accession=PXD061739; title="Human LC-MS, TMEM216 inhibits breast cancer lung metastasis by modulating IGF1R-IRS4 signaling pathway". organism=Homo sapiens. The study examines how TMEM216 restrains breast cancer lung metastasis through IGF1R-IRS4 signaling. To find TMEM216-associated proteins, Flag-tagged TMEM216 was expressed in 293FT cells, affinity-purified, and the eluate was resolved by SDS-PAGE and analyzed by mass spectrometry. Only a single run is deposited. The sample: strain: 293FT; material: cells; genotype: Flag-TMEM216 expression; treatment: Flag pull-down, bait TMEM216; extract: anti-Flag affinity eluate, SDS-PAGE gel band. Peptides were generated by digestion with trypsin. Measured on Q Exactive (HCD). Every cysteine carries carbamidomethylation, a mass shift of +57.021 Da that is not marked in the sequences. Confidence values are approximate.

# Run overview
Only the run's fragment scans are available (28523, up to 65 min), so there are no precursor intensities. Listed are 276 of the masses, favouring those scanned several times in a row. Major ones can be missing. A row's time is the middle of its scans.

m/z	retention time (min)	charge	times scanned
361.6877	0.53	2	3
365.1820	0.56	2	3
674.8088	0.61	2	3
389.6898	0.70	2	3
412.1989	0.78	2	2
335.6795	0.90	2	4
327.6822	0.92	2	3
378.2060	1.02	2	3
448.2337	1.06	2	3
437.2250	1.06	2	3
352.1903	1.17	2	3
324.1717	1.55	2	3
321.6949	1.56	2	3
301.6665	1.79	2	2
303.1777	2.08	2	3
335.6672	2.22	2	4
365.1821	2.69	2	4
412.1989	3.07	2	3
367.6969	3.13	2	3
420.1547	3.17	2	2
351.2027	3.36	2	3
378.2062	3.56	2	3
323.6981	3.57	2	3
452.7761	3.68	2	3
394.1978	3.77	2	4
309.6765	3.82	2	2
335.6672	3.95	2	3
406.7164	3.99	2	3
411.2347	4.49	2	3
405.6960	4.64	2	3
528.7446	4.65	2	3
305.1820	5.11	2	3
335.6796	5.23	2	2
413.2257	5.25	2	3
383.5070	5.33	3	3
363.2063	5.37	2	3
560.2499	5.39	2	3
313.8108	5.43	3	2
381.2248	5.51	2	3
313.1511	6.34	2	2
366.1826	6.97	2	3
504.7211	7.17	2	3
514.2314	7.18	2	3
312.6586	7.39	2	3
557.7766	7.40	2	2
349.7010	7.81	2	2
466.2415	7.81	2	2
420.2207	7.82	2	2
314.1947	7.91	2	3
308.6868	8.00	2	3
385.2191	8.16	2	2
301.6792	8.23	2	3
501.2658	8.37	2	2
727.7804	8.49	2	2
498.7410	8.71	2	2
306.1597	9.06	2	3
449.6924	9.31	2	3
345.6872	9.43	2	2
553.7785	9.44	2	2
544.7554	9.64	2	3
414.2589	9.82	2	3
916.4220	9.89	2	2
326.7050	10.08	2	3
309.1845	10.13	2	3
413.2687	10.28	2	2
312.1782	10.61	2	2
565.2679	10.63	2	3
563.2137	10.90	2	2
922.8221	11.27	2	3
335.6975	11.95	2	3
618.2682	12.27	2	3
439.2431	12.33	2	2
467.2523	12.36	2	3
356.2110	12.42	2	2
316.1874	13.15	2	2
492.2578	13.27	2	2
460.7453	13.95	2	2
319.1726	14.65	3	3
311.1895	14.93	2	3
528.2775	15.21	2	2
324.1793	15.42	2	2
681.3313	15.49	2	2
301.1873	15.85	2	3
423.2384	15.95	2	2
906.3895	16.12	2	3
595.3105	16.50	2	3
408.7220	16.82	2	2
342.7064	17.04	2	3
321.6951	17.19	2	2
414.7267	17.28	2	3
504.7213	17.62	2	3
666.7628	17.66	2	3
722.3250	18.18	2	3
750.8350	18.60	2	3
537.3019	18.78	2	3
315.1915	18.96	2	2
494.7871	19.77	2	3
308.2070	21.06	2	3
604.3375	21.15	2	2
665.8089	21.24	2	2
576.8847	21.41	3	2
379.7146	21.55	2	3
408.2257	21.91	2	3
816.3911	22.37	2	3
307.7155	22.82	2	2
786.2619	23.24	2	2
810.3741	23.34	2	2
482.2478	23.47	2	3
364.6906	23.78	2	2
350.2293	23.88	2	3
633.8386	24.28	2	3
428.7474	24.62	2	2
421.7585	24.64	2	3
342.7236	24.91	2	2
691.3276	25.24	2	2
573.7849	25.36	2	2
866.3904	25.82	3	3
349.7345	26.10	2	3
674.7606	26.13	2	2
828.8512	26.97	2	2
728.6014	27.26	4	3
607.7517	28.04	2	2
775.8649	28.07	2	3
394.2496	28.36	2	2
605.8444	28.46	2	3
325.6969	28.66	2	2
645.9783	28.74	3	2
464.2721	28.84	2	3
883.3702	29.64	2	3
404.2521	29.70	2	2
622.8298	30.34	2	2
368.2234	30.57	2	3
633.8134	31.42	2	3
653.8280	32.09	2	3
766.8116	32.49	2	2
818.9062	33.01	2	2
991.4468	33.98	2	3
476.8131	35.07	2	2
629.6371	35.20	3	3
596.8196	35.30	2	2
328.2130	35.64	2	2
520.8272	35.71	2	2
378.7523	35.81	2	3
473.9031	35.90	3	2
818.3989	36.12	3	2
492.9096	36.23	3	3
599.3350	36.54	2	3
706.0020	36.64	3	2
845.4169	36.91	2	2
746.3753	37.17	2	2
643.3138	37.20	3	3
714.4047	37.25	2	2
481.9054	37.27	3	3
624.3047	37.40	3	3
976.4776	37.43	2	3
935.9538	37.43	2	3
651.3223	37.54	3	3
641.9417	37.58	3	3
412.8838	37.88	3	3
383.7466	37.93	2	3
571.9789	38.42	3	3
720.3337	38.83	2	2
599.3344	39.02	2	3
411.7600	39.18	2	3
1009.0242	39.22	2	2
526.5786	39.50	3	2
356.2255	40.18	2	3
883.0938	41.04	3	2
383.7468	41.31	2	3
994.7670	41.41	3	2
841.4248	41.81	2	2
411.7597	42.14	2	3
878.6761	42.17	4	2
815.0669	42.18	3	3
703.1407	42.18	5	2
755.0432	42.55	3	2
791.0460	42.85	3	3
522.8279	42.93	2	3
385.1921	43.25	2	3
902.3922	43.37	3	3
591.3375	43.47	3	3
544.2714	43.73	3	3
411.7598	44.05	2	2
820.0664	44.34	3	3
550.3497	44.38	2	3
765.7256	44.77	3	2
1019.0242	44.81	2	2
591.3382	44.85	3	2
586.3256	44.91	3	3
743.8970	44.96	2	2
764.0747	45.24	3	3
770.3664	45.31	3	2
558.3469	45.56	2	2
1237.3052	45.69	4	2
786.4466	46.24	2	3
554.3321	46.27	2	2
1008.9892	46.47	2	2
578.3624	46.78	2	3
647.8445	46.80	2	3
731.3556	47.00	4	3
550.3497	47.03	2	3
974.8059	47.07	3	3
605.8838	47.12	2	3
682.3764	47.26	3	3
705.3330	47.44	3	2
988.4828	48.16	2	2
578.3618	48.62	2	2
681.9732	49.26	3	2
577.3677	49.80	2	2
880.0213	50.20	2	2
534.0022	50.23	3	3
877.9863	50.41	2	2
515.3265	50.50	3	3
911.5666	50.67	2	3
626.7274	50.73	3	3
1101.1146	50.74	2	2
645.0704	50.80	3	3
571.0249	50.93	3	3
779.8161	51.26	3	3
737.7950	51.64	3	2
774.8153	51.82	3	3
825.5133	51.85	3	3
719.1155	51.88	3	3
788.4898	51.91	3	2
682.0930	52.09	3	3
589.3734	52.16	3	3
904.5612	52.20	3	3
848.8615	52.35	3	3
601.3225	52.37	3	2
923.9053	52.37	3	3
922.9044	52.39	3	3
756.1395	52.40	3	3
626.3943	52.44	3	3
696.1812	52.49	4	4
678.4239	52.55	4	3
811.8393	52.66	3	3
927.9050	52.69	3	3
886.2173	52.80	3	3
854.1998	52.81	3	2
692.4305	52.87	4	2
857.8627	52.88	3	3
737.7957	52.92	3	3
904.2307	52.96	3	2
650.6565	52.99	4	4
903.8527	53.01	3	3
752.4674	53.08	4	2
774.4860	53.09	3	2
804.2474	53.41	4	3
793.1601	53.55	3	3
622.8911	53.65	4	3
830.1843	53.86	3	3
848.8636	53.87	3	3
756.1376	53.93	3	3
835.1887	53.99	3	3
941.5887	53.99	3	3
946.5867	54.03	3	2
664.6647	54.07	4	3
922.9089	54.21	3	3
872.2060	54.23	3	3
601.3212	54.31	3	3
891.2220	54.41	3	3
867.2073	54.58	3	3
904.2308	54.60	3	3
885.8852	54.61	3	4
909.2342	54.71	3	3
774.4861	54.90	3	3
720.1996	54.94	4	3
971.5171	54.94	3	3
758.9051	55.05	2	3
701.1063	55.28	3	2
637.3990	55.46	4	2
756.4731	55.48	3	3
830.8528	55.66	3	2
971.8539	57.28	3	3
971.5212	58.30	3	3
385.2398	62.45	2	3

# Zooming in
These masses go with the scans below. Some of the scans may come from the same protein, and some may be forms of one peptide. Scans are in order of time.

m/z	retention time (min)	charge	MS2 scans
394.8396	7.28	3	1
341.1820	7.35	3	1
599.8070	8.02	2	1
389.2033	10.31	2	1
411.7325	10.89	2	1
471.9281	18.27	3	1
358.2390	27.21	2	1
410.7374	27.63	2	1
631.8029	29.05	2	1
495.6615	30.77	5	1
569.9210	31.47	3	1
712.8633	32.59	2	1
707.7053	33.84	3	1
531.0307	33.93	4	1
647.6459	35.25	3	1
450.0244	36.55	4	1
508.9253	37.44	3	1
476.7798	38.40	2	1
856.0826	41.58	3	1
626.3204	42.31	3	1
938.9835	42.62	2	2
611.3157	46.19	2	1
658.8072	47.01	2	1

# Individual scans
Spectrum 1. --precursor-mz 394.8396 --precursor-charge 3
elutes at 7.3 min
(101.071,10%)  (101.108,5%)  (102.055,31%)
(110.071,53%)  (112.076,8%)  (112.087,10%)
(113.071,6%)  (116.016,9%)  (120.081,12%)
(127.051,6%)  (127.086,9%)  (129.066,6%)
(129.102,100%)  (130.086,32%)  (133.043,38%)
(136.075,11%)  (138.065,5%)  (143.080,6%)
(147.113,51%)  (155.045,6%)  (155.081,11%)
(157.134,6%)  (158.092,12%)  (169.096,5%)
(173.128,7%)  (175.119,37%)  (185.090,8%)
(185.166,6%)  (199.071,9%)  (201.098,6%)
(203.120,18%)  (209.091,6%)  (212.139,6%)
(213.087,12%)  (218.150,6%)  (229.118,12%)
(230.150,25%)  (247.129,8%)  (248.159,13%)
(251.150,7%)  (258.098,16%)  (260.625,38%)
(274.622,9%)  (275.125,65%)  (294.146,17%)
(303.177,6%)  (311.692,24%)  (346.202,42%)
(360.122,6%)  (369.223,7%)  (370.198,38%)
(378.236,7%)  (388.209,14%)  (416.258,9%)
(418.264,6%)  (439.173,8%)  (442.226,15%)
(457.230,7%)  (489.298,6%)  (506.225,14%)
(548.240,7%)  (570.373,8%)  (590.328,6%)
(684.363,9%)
Call: HHLCEPDM[+15.9949]K
Probability correct: 0.99
From: MMS19 nucleotide excision repair protein homolog (MMS19, Q96T76)
Interpreted peaks: {"immonium K": 101.108, "immonium E": 102.055, "immonium H": 110.071, "y1-H2O": 129.102, "y1-NH3": 130.086, "immonium C(cam)": 133.043, "b2(2+)": 138.065, "y1": 147.113, "y2-CH4SO": 230.150, "a2": 247.129, "b4(2+)": 274.622, "b2": 275.125, "y2": 294.146, "internal PDM[+15.9949]": 360.122, "b3-H2O": 370.198, "b3": 388.209, "y4-CH4SO": 442.226, "y4": 506.225, "b4": 548.240}

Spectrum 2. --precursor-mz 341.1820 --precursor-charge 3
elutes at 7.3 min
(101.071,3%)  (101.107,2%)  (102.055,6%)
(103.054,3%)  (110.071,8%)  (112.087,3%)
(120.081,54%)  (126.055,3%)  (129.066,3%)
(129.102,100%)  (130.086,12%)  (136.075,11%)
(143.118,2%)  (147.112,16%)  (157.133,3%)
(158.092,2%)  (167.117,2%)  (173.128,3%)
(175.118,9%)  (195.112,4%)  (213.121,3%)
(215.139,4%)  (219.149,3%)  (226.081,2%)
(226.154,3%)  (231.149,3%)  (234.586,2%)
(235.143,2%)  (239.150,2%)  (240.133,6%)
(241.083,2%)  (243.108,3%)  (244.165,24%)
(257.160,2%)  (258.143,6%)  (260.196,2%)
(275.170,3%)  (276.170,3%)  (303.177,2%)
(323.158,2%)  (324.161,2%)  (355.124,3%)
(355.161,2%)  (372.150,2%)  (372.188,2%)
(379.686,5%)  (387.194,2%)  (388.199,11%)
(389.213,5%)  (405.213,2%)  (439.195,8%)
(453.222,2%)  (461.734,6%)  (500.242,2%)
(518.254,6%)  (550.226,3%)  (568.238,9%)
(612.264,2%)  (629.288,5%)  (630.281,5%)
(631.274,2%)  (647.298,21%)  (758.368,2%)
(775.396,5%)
Call: VFKEENQK
Probability correct: 0.99
From: Bcl-2-associated transcription factor 1 (BCLAF1, Q9NYF8)
Interpreted peaks: {"immonium Q": 101.071, "immonium K": 101.107, "immonium E": 102.055, "immonium F": 120.081, "y1-H2O": 129.102, "y1-NH3": 130.086, "y1": 147.112, "y3(2+)": 195.112, "a2": 219.149, "y2-H2O": 257.160, "y2-NH3": 258.143, "y2": 275.170, "internal ENQ": 372.150, "y3-NH3": 372.188, "y6-NH3(2+)": 379.686, "y6(2+)": 388.199, "y3": 389.213, "internal FKE": 405.213, "y7-NH3(2+)": 453.222, "y7(2+)": 461.734, "y4-H2O": 500.242, "y4": 518.254, "y5-H2O": 629.288, "y5": 647.298, "y6-NH3": 758.368, "y6": 775.396}

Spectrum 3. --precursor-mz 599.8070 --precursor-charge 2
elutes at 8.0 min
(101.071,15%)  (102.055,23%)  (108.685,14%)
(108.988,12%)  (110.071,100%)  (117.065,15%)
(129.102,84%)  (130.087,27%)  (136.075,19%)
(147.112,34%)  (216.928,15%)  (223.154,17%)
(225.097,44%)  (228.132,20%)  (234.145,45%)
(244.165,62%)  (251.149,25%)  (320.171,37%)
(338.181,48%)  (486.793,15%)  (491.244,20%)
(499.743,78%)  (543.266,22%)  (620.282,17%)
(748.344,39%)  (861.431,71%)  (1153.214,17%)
Call: ISHLQEEQSK
Probability correct: 0.99
From: Unhealthy ribosome biogenesis protein 2 homolog (URB2, Q14146)
Interpreted peaks: {"immonium Q": 101.071, "immonium E": 102.055, "immonium H": 110.071, "y1-H2O": 129.102, "y1-NH3": 130.087, "y1": 147.112, "internal HL-CO": 223.154, "internal SH": 225.097, "y2": 234.145, "internal HL": 251.149, "b3-H2O": 320.171, "b3": 338.181, "y4": 491.244, "y8(2+)": 499.743, "y9(2+)": 543.266, "y5": 620.282, "y6": 748.344, "y7": 861.431}

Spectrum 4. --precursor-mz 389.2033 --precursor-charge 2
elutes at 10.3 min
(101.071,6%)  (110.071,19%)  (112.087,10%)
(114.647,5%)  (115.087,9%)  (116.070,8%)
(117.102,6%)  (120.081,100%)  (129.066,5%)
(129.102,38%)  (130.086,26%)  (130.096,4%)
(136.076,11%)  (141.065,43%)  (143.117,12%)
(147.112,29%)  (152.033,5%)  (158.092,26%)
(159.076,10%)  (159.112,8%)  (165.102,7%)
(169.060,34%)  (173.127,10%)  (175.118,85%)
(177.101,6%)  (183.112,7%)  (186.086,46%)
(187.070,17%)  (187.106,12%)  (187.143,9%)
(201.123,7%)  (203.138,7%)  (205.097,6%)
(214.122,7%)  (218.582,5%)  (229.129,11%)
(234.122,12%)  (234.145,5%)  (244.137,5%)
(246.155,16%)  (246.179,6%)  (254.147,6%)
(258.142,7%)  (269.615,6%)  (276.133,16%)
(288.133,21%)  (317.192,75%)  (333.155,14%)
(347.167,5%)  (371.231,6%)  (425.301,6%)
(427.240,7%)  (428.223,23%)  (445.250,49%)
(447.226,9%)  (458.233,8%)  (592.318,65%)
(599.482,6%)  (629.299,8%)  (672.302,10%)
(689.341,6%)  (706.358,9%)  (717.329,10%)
Call: ANFQAAR
Probability correct: 0.99
From: Vezatin (VEZT, Q9HBM0)
Interpreted peaks: {"immonium Q": 101.071, "immonium R-NH3": 112.087, "immonium F": 120.081, "a2": 158.092, "b2-NH3": 169.060, "y1": 175.118, "b2": 186.086, "y2-NH3": 229.129, "y2": 246.155, "internal FQ": 276.133, "y3": 317.192, "b3": 333.155, "y4-H2O": 427.240, "y4-NH3": 428.223, "y4": 445.250, "y5": 592.318, "y6": 706.358}

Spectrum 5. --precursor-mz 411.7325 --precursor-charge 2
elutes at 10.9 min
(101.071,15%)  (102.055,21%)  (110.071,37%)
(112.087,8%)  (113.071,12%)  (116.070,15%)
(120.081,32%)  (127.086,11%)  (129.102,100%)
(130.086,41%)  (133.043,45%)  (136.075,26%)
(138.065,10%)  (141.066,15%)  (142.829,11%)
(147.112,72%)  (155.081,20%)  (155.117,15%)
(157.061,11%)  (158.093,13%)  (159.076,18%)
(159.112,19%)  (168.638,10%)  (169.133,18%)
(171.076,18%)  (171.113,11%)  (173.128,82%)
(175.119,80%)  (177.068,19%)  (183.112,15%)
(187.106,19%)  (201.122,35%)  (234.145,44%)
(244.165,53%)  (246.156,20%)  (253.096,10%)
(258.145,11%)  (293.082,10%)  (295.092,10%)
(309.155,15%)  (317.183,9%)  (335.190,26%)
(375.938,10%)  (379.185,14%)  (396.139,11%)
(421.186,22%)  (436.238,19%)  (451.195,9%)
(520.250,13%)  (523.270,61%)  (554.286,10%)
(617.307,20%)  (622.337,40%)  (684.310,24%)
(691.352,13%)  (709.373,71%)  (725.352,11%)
Call: LSVSTTSK
Probability correct: 0.99
From: Protein DOP1B (DOP1B, Q9Y3R5)
Interpreted peaks: {"y1-H2O": 129.102, "y1-NH3": 130.086, "y1": 147.112, "a2": 173.128, "b2-H2O": 183.112, "b2": 201.122, "y2": 234.145, "y3-H2O": 317.183, "y3": 335.190, "y4": 436.238, "y5": 523.270, "y6": 622.337, "y7-H2O": 691.352, "y7": 709.373}

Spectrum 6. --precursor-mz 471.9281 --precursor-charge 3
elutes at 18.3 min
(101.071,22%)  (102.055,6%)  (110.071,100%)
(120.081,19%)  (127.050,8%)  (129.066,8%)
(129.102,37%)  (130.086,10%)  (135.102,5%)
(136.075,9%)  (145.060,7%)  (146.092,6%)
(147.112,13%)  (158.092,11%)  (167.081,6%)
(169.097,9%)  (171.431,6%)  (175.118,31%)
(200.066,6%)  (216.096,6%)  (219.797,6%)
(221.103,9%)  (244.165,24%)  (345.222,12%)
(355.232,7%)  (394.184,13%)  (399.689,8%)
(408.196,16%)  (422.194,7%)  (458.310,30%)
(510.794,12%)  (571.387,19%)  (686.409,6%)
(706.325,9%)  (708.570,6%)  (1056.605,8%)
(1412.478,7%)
Call: AGQHPSQHLIGLR
Probability correct: 0.99
From: Vezatin (VEZT, Q9HBM0)
Interpreted peaks: {"a2": 101.071, "immonium H": 110.071, "b2": 129.066, "y1-NH3": 158.092, "y1": 175.118, "internal SQ": 216.096, "y3": 345.222, "b4": 394.184, "b8(2+)": 422.194, "y4": 458.310, "y9(2+)": 510.794, "y5": 571.387, "b7": 706.325}

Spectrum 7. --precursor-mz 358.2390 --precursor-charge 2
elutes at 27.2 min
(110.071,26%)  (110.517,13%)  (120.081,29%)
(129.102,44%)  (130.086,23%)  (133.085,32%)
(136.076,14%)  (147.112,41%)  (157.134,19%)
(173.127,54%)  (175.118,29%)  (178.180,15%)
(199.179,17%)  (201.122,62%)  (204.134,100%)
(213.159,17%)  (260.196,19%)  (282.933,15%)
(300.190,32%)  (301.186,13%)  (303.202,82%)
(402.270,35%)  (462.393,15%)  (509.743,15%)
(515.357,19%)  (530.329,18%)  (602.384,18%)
Call: LSLVVGK
Probability correct: 0.99
From: Protein DOP1B (DOP1B, Q9Y3R5)
Interpreted peaks: {"y1-H2O": 129.102, "y1-NH3": 130.086, "y1": 147.112, "a2": 173.127, "b2": 201.122, "y2": 204.134, "internal LV": 213.159, "internal SLV": 300.190, "y3": 303.202, "y4": 402.270, "y5": 515.357, "y6": 602.384}

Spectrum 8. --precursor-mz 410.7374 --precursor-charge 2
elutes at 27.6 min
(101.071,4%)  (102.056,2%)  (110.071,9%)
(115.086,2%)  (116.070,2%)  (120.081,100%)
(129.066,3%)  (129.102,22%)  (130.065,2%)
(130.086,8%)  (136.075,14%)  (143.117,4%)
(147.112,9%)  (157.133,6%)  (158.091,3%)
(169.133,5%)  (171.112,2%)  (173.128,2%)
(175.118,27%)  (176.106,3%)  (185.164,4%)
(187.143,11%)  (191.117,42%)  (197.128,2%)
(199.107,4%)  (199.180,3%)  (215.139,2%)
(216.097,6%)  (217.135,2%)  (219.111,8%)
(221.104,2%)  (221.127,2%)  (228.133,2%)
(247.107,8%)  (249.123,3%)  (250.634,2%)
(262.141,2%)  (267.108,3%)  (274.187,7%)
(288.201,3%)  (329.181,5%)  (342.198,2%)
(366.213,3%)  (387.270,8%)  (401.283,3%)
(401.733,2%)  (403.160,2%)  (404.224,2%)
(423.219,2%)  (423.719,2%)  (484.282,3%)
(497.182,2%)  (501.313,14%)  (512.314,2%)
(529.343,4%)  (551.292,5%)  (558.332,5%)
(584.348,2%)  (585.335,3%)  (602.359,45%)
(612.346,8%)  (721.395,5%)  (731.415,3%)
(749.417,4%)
Call: AFTNLVR
Probability correct: 0.99
From: Vezatin (VEZT, Q9HBM0)
Interpreted peaks: {"immonium F": 120.081, "y1-NH3": 158.091, "y1": 175.118, "a2": 191.117, "internal TN": 216.097, "b2": 219.111, "internal FT-CO": 221.127, "internal NL": 228.133, "internal FT": 249.123, "y2": 274.187, "internal TNL": 329.181, "y6-H2O(2+)": 366.213, "y3": 387.270, "precursor-H2O(2+)": 401.733, "y4-NH3": 484.282, "y4": 501.313, "y5-H2O": 584.348, "y5-NH3": 585.335, "y5": 602.359, "y6-H2O": 731.415}

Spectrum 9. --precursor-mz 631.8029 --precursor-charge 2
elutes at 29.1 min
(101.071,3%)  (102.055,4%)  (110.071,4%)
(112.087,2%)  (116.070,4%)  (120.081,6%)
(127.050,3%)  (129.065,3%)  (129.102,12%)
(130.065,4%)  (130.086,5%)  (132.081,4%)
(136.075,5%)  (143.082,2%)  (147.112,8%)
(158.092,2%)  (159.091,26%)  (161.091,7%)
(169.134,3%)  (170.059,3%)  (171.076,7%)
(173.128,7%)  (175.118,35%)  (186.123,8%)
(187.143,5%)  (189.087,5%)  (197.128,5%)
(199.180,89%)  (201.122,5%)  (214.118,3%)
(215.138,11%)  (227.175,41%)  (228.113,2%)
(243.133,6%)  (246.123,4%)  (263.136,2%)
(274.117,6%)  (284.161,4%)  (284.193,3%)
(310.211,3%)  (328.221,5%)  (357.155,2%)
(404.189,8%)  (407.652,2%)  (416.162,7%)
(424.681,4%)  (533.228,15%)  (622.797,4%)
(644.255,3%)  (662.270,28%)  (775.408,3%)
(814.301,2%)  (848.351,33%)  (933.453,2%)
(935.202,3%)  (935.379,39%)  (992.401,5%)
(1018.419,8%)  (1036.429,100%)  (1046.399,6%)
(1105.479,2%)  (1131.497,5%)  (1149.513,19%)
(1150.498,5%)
Call: ILTSWEENDR
Probability correct: 0.99
From: Serine/threonine-protein phosphatase 6 regulatory subunit 1 (PPP6R1, Q9UPN7)
Interpreted peaks: {"immonium E": 102.055, "immonium R-NH3": 112.087, "y1-NH3": 158.092, "immonium W": 159.091, "internal TS-CO": 161.091, "internal TS-H2O": 171.076, "y1": 175.118, "internal LT-CO": 187.143, "internal TS": 189.087, "internal LT-H2O": 197.128, "a2": 199.180, "internal LT": 215.138, "b2": 227.175, "internal SW-CO": 246.123, "internal SW": 274.117, "b3-H2O": 310.211, "b3": 328.221, "y3": 404.189, "y6-NH3(2+)": 416.162, "y6(2+)": 424.681, "y4": 533.228, "precursor-H2O(2+)": 622.797, "y5-H2O": 644.255, "y5": 662.270, "y6": 848.351, "y7": 935.379, "y8-H2O": 1018.419, "y8": 1036.429, "y9-H2O": 1131.497, "y9": 1149.513}

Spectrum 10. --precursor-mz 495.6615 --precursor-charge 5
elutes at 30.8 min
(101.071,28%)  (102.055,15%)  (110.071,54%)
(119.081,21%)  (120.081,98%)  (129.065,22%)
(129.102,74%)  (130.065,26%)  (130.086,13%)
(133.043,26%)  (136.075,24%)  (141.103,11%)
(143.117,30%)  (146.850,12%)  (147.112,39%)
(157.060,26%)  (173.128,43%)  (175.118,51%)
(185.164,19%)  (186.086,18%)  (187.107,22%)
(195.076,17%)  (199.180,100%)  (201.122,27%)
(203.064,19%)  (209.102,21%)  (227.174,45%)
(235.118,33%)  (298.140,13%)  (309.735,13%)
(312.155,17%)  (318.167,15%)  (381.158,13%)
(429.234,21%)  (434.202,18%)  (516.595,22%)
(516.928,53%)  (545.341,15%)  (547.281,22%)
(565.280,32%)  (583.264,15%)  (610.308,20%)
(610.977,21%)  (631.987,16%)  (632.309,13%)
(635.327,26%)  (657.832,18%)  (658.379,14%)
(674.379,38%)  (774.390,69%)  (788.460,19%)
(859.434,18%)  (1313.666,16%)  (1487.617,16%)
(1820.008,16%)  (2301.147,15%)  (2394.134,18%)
Call: ILSDVTQGLPHAHSACLEELKR
Probability correct: 0.90
From: Vezatin (VEZT, Q9HBM0)
Interpreted peaks: {"immonium Q": 101.071, "immonium E": 102.055, "immonium H": 110.071, "immonium C(cam)": 133.043, "y1": 175.118, "a2": 199.180, "b2": 227.174, "b4": 429.234, "y13(3+)": 516.595, "y4": 545.341, "y5": 674.379, "y13(2+)": 774.390, "y15(2+)": 859.434, "y11": 1313.666}

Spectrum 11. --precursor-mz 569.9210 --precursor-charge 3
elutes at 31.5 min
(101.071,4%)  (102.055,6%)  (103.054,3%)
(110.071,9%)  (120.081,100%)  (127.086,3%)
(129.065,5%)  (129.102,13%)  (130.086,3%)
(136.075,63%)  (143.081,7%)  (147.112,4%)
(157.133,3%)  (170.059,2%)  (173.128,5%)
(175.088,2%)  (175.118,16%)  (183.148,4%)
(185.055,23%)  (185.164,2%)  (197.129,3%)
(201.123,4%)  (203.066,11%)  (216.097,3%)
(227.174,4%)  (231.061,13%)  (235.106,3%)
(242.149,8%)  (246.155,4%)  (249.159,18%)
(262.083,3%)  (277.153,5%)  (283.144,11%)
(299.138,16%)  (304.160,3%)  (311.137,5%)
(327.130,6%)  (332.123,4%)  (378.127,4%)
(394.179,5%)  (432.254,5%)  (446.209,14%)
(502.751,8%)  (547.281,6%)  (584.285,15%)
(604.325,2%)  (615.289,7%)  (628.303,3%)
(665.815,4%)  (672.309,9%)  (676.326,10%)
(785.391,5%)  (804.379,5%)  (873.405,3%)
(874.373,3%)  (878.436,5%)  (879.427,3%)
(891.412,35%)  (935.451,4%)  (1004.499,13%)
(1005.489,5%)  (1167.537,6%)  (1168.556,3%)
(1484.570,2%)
Call: DDFYYLSQEDKER
Probability correct: 0.99
From: Vezatin (VEZT, Q9HBM0)
Interpreted peaks: {"immonium Q": 101.071, "immonium E": 102.055, "immonium F": 120.081, "immonium Y": 136.075, "internal LS-CO": 173.128, "y1": 175.118, "internal LS": 201.123, "a2": 203.066, "internal SQ": 216.097, "b2": 231.061, "internal YL-CO": 249.159, "internal YL": 277.153, "internal FY-CO": 283.144, "internal YY-CO": 299.138, "y2": 304.160, "internal FY": 311.137, "internal YY": 327.130, "b3": 378.127, "y6-NH3(2+)": 394.179, "y3": 432.254, "y7(2+)": 446.209, "y8(2+)": 502.751, "y4": 547.281, "y9(2+)": 584.285, "y10(2+)": 665.815, "y5": 676.326, "y6": 804.379, "y7-H2O": 873.405, "y7": 891.412, "y8": 1004.499}

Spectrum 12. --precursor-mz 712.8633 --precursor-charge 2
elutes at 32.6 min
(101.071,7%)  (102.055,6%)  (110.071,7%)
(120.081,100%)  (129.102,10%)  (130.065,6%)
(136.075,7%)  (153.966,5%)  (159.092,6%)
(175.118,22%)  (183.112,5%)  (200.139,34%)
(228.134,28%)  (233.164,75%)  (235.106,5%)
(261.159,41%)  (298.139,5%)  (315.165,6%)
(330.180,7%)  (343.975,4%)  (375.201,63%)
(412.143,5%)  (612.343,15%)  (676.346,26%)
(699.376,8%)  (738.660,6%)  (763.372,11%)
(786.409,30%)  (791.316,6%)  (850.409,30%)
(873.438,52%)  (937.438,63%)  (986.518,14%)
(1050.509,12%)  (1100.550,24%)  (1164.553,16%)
Call: FLNLSSSPSM[+15.9949]AVR
Probability correct: 0.99
From: MMS19 nucleotide excision repair protein homolog (MMS19, Q96T76)
Interpreted peaks: {"immonium F": 120.081, "y1": 175.118, "internal LN-CO": 200.139, "internal LN": 228.134, "a2": 233.164, "b2": 261.159, "internal NLS": 315.165, "b3": 375.201, "y6-CH4SO": 612.343, "y6": 676.346, "y7-CH4SO": 699.376, "y7": 763.372, "y8-CH4SO": 786.409, "y8": 850.409, "y9-CH4SO": 873.438, "y9": 937.438, "y10-CH4SO": 986.518, "y10": 1050.509, "y11": 1164.553}

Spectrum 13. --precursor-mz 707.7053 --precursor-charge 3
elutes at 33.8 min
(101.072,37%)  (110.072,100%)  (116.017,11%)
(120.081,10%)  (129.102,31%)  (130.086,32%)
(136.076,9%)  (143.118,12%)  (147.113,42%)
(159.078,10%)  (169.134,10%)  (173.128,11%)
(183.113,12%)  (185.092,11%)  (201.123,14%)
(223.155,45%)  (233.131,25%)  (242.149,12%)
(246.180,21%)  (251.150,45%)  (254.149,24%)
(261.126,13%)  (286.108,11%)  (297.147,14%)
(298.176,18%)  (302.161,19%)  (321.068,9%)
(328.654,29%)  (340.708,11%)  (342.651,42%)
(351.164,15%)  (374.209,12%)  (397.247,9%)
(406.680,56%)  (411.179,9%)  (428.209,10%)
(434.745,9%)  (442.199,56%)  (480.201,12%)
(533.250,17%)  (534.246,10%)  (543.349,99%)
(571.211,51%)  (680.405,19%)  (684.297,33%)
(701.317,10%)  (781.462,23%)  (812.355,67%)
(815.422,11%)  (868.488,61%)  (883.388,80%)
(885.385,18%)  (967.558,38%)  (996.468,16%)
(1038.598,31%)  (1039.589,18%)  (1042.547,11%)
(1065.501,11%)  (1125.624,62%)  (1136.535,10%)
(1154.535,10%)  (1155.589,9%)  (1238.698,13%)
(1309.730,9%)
Call: HLCCLQALSAVSTHPSIVK
Probability correct: 0.99
From: MMS19 nucleotide excision repair protein homolog (MMS19, Q96T76)
Interpreted peaks: {"immonium Q": 101.072, "immonium H": 110.072, "y1-H2O": 129.102, "y1-NH3": 130.086, "y1": 147.113, "internal SA": 159.078, "internal LS-CO": 173.128, "internal LS-H2O": 183.113, "internal PS": 185.092, "internal LS": 201.123, "a2": 223.155, "internal LQ": 242.149, "y2": 246.180, "b2": 251.150, "b4(2+)": 286.108, "internal PSI": 298.176, "internal CC": 321.068, "y6(2+)": 340.708, "b5(2+)": 342.651, "internal PSIV": 397.247, "b6(2+)": 406.680, "b3": 411.179, "y8(2+)": 434.745, "b7(2+)": 442.199, "b9-H2O(2+)": 533.250, "y5": 543.349, "b4": 571.211, "y6": 680.405, "b5": 684.297, "y7": 781.462, "b6": 812.355, "y8": 868.488, "b7": 883.388, "y9": 967.558, "b8": 996.468, "y10": 1038.598, "b9-H2O": 1065.501, "y11": 1125.624, "b10-H2O": 1136.535, "b10": 1154.535, "y12": 1238.698, "y13": 1309.730}

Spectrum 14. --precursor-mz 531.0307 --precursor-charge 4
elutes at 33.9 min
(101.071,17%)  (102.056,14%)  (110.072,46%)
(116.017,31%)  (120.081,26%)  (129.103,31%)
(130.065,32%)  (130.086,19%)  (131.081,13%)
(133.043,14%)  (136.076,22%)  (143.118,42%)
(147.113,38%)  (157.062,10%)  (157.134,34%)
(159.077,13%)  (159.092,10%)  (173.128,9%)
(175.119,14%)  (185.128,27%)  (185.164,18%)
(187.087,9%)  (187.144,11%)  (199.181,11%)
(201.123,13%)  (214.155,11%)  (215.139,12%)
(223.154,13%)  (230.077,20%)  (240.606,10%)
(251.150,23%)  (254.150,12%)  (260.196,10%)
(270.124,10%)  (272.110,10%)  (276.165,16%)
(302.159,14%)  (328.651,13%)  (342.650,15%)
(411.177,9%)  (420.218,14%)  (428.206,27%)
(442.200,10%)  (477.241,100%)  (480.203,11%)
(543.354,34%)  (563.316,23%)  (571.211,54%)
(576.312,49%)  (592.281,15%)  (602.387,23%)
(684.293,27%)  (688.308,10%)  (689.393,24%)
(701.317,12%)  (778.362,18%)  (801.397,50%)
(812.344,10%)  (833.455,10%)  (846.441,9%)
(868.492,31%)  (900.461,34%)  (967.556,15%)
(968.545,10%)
Same neutral mass as scan 13, in a different charge state and at about the same time. Recurring here: scan 13's b5, b5(2+), b6, b7(2+), y1, y5, y8 and y9.
Call: HLCCLQALSAVSTHPSIVK
Probability correct: 0.99
From: MMS19 nucleotide excision repair protein homolog (MMS19, Q96T76)
Interpreted peaks: {"immonium Q": 101.071, "immonium H": 110.072, "y1-H2O": 129.103, "y1-NH3": 130.086, "immonium C(cam)": 133.043, "y1": 147.113, "y4-NH3(2+)": 215.139, "a2": 223.154, "b2": 251.150, "b5(2+)": 342.650, "b3": 411.177, "b7(2+)": 442.200, "y5": 543.354, "y11(2+)": 563.316, "b4": 571.211, "b5": 684.293, "b6": 812.344, "y8": 868.492, "y9": 967.556}
Likely interfering peptide: KSDIDEIVLVGGSTR/3 at m/z 530.29, with y1 175.119, y2 276.165, y4 420.218, y5 477.241, y6 576.312, y7 689.393, b7 801.397, b8 900.461

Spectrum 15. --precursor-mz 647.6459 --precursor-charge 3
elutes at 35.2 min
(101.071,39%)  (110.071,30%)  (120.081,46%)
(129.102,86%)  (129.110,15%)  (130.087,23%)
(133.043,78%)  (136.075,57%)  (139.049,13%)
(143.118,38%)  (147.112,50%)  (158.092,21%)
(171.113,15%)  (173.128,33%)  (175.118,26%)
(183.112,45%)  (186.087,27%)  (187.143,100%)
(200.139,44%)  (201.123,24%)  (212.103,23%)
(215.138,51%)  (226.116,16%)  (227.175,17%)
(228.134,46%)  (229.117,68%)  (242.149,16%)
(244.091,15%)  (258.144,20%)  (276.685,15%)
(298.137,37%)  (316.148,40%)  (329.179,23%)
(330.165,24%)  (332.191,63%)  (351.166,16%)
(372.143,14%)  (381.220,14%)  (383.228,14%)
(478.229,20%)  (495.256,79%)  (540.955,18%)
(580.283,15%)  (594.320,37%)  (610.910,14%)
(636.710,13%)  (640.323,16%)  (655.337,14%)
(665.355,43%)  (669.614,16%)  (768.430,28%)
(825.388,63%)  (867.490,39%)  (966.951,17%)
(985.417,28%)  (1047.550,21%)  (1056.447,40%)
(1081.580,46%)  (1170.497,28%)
Call: LDSLQTLNACCAVYGQK
Probability correct: 0.99
From: MMS19 nucleotide excision repair protein homolog (MMS19, Q96T76)
Interpreted peaks: {"immonium Q": 101.071, "y1-H2O": 129.102, "y1-NH3": 130.087, "immonium C(cam)": 133.043, "immonium Y": 136.075, "y1": 147.112, "a2": 201.123, "b2": 229.117, "y2-NH3": 258.144, "b3-H2O": 298.137, "b3": 316.148, "internal SLQ": 329.179, "y3": 332.191, "y4-NH3": 478.229, "y4": 495.256, "y5": 594.320, "b6-H2O": 640.323, "y6": 665.355, "y7": 825.388, "y8": 985.417, "y9": 1056.447, "y10": 1170.497}
Likely interfering peptide: TLDVVLEEHLK/2 at m/z 648.37, with b2 215.138, b3 330.165, y5 655.337, y7 867.490, y9 1081.580

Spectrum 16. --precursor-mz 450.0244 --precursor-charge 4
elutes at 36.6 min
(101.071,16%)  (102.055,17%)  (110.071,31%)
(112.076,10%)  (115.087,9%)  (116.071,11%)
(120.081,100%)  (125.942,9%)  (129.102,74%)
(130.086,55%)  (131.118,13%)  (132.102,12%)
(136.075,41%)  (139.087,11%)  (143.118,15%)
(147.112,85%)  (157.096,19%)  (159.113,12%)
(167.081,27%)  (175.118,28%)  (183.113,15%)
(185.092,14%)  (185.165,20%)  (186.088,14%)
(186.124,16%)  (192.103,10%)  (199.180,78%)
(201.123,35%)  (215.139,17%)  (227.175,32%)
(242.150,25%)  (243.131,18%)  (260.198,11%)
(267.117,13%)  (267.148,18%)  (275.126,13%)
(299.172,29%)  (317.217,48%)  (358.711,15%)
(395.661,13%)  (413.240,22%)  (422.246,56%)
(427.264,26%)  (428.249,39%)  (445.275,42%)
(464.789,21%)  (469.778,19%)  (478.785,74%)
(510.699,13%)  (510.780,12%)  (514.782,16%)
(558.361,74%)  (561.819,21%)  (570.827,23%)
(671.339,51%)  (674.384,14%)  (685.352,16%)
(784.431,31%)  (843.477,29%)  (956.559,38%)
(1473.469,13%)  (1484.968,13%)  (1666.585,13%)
Call: LKDHHLVIPSVLQGLK
Probability correct: 0.99
From: MMS19 nucleotide excision repair protein homolog (MMS19, Q96T76)
Interpreted peaks: {"immonium Q": 101.071, "immonium H": 110.071, "y1-H2O": 129.102, "y1-NH3": 130.086, "y1": 147.112, "y3(2+)": 159.113, "y2": 260.198, "internal LQG": 299.172, "y3": 317.217, "b7-H2O(2+)": 413.240, "b7(2+)": 422.246, "y4-H2O": 427.264, "y4-NH3": 428.249, "y4": 445.275, "b8-H2O(2+)": 469.778, "b8(2+)": 478.785, "y5": 558.361, "b10-H2O(2+)": 561.819, "b10(2+)": 570.827, "b7": 843.477, "b8": 956.559}

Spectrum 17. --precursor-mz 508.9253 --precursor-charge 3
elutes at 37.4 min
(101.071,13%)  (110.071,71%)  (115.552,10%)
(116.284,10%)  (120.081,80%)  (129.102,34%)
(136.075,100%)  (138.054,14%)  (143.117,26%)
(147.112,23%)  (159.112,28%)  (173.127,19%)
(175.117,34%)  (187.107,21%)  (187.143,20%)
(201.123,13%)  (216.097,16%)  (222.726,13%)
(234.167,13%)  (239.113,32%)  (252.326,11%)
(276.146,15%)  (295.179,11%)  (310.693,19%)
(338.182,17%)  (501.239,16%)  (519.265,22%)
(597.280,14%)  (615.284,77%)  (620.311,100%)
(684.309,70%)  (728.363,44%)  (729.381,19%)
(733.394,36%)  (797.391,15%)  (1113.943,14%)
Call: HTVYNIITNFM[+15.9949]R
Probability correct: 0.99
From: MMS19 nucleotide excision repair protein homolog (MMS19, Q96T76)
Interpreted peaks: {"immonium H": 110.071, "immonium F": 120.081, "immonium Y": 136.075, "internal TV-CO": 173.127, "y1": 175.117, "internal TV": 201.123, "internal TN": 216.097, "b2": 239.113, "b3": 338.182, "b4": 501.239, "y4-CH4SO": 519.265, "b5-H2O": 597.280, "b5": 615.284, "y5-CH4SO": 620.311, "y5": 684.309, "b6": 728.363, "y6-CH4SO": 733.394, "y6": 797.391}

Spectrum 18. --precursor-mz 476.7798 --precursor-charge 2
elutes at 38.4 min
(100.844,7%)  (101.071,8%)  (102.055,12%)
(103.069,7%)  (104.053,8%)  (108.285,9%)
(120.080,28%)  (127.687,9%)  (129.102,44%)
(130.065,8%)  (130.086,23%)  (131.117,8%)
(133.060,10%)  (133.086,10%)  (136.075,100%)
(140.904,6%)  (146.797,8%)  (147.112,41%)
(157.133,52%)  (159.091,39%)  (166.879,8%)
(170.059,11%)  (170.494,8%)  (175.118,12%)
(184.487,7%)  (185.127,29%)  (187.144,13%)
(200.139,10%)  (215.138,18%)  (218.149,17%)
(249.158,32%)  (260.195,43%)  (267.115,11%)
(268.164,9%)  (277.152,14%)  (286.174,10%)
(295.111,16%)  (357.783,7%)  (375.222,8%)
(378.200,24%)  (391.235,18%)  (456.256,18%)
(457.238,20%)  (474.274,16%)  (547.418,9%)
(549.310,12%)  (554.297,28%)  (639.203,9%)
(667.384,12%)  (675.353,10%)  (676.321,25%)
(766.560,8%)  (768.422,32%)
Call: LATLYMLK
Probability correct: 0.99
From: Vezatin (VEZT, Q9HBM0)
Interpreted peaks: {"immonium M": 104.053, "y1-H2O": 129.102, "y1-NH3": 130.086, "immonium Y": 136.075, "y1": 147.112, "a2": 157.133, "b2": 185.127, "internal TL-CO": 187.144, "internal TL": 215.138, "internal LY-CO": 249.158, "y2": 260.195, "internal YM-CO": 267.115, "b3-H2O": 268.164, "internal LY": 277.152, "b3": 286.174, "internal YM": 295.111, "internal TLY": 378.200, "y3": 391.235, "y4": 554.297, "y5": 667.384, "b6-H2O": 675.353, "y6": 768.422}

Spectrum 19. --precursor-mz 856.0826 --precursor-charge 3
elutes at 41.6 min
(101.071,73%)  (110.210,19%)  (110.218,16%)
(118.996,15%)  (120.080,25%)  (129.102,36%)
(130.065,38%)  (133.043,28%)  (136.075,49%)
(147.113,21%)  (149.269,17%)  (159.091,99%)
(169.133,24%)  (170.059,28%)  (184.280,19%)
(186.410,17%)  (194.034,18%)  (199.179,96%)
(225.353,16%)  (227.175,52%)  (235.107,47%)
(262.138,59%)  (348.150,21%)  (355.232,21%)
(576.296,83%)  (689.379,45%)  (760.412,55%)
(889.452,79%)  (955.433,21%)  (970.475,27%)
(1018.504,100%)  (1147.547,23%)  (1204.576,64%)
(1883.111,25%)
Call: LIQPHVQASNNCWEEAISQVDK
Probability correct: 0.90
From: Vezatin (VEZT, Q9HBM0)
Interpreted peaks: {"immonium Q": 101.071, "y1-H2O": 129.102, "immonium C(cam)": 133.043, "y1": 147.113, "immonium W": 159.091, "a2": 199.179, "b2": 227.175, "y2": 262.138, "b3": 355.232, "y5": 576.296, "y6": 689.379, "y7": 760.412, "y8": 889.452, "y9": 1018.504, "y10": 1204.576}

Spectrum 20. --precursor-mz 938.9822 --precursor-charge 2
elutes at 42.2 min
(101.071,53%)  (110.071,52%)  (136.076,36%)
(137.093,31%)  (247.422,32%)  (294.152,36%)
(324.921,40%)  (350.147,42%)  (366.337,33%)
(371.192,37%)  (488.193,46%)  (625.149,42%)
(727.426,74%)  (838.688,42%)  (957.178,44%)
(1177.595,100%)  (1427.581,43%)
Call: ETQELVSEAYPILEQK
Probability correct: 0.60
From: Vezatin (VEZT, Q9HBM0), if the peptide is right
Interpreted peaks: {"immonium Q": 101.071, "immonium Y": 136.076, "internal QEL": 371.192, "b4": 488.193, "y6": 727.426, "y10": 1177.595}

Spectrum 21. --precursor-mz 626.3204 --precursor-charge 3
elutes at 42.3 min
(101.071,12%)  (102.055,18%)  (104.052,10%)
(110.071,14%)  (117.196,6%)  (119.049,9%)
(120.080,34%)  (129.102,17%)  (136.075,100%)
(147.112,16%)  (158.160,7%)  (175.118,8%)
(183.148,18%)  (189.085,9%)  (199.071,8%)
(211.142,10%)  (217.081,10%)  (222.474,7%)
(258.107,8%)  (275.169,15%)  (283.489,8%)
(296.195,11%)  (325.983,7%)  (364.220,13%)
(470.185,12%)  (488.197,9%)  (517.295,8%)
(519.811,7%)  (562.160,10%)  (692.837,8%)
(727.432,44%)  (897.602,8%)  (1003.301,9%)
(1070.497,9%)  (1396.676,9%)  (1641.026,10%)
Call: ETQELVSEAYPILEQK
Probability correct: 0.90
From: Vezatin (VEZT, Q9HBM0)
Interpreted peaks: {"immonium Q": 101.071, "a1": 102.055, "y1-H2O": 129.102, "immonium Y": 136.075, "y1": 147.112, "internal PI-CO": 183.148, "internal SE-CO": 189.085, "internal SE-H2O": 199.071, "internal PI": 211.142, "internal SE": 217.081, "internal QE": 258.107, "y2": 275.169, "y6(2+)": 364.220, "b4-H2O": 470.185, "b4": 488.197, "y4": 517.295, "y6": 727.432}

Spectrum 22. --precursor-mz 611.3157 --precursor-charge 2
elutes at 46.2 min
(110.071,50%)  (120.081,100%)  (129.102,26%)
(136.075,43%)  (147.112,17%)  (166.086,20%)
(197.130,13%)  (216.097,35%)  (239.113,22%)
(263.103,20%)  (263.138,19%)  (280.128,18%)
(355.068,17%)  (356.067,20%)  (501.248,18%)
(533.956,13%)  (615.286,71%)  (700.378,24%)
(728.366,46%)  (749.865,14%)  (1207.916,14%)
Compared with scan 17, this peptide measures about 303.14 Da lighter. Shared peaks include that scan's b2, b4, b5 and b6.
Call: HTVYNIITNF
Probability correct: 0.99
From: MMS19 nucleotide excision repair protein homolog (MMS19, Q96T76)
Interpreted peaks: {"immonium H": 110.071, "immonium F": 120.081, "immonium Y": 136.075, "y1": 166.086, "internal TN": 216.097, "b2": 239.113, "y2-NH3": 263.103, "internal VY": 263.138, "y2": 280.128, "b4": 501.248, "b5": 615.286, "a6": 700.378, "b6": 728.366}

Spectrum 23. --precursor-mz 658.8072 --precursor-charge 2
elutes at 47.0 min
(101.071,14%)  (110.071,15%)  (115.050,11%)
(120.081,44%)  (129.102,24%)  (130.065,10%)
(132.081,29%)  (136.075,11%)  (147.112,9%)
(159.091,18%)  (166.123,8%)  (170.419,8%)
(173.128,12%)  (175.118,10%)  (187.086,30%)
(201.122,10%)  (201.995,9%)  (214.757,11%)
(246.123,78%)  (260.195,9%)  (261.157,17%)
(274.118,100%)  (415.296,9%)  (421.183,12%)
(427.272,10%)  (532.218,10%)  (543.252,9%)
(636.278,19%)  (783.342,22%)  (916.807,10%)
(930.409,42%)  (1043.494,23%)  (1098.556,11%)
Call: SWIFFSQCNK
Probability correct: 0.99
From: Vezatin (VEZT, Q9HBM0)
Interpreted peaks: {"immonium Q": 101.071, "immonium F": 120.081, "y1-H2O": 129.102, "y1": 147.112, "immonium W": 159.091, "a2": 246.123, "y2": 261.157, "b2": 274.118, "y3": 421.183, "y4-NH3": 532.218, "y5": 636.278, "y6": 783.342, "y7": 930.409, "y8": 1043.494}

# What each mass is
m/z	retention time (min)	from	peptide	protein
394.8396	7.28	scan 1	HHLCEPDM[+15.9949]K	MMS19
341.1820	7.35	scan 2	VFKEENQK	BCLAF1
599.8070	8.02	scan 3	ISHLQEEQSK	URB2
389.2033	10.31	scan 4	ANFQAAR	VEZT
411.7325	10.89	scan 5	LSVSTTSK	DOP1B
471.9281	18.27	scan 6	AGQHPSQHLIGLR	VEZT
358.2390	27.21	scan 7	LSLVVGK	DOP1B
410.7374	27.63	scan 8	AFTNLVR	VEZT
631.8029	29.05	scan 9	ILTSWEENDR	PPP6R1
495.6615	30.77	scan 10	ILSDVTQGLPHAHSACLEELKR	VEZT
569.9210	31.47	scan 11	DDFYYLSQEDKER	VEZT
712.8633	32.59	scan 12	FLNLSSSPSM[+15.9949]AVR	MMS19
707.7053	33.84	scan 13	HLCCLQALSAVSTHPSIVK	MMS19
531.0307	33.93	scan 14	HLCCLQALSAVSTHPSIVK	MMS19
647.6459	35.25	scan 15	LDSLQTLNACCAVYGQK	MMS19
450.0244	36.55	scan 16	LKDHHLVIPSVLQGLK	MMS19
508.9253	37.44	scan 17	HTVYNIITNFM[+15.9949]R	MMS19
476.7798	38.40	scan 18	LATLYMLK	VEZT
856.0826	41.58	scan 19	LIQPHVQASNNCWEEAISQVDK	VEZT
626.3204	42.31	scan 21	ETQELVSEAYPILEQK	VEZT
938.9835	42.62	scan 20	ETQELVSEAYPILEQK (uncertain)	VEZT, if the peptide is right
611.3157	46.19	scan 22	HTVYNIITNF	MMS19
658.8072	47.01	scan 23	SWIFFSQCNK	VEZT

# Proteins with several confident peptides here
- Scans 1, 12, 13, 14, 15, 16, 17 and 22: 7 peptides of MMS19 nucleotide excision repair protein homolog (MMS19, Q96T76). These scans cover residues 99-114, 149-160, 276-292, 358-366, 552-570 and 959-971 of its 1030 residues.
- Scans 4, 6, 8, 10, 11, 18, 19, 21 and 23: 9 peptides of Vezatin (VEZT, Q9HBM0). These scans cover residues 69-78, 213-219, 247-259, 268-282, 373-394, 459-474, 477-498 and 559-571 of its 779 residues. Scan 20 may belong here too.
- Scans 5 and 7: 2 peptides of Protein DOP1B (DOP1B, Q9Y3R5). These scans cover residues 172-178 and 1563-1570 of its 2298 residues.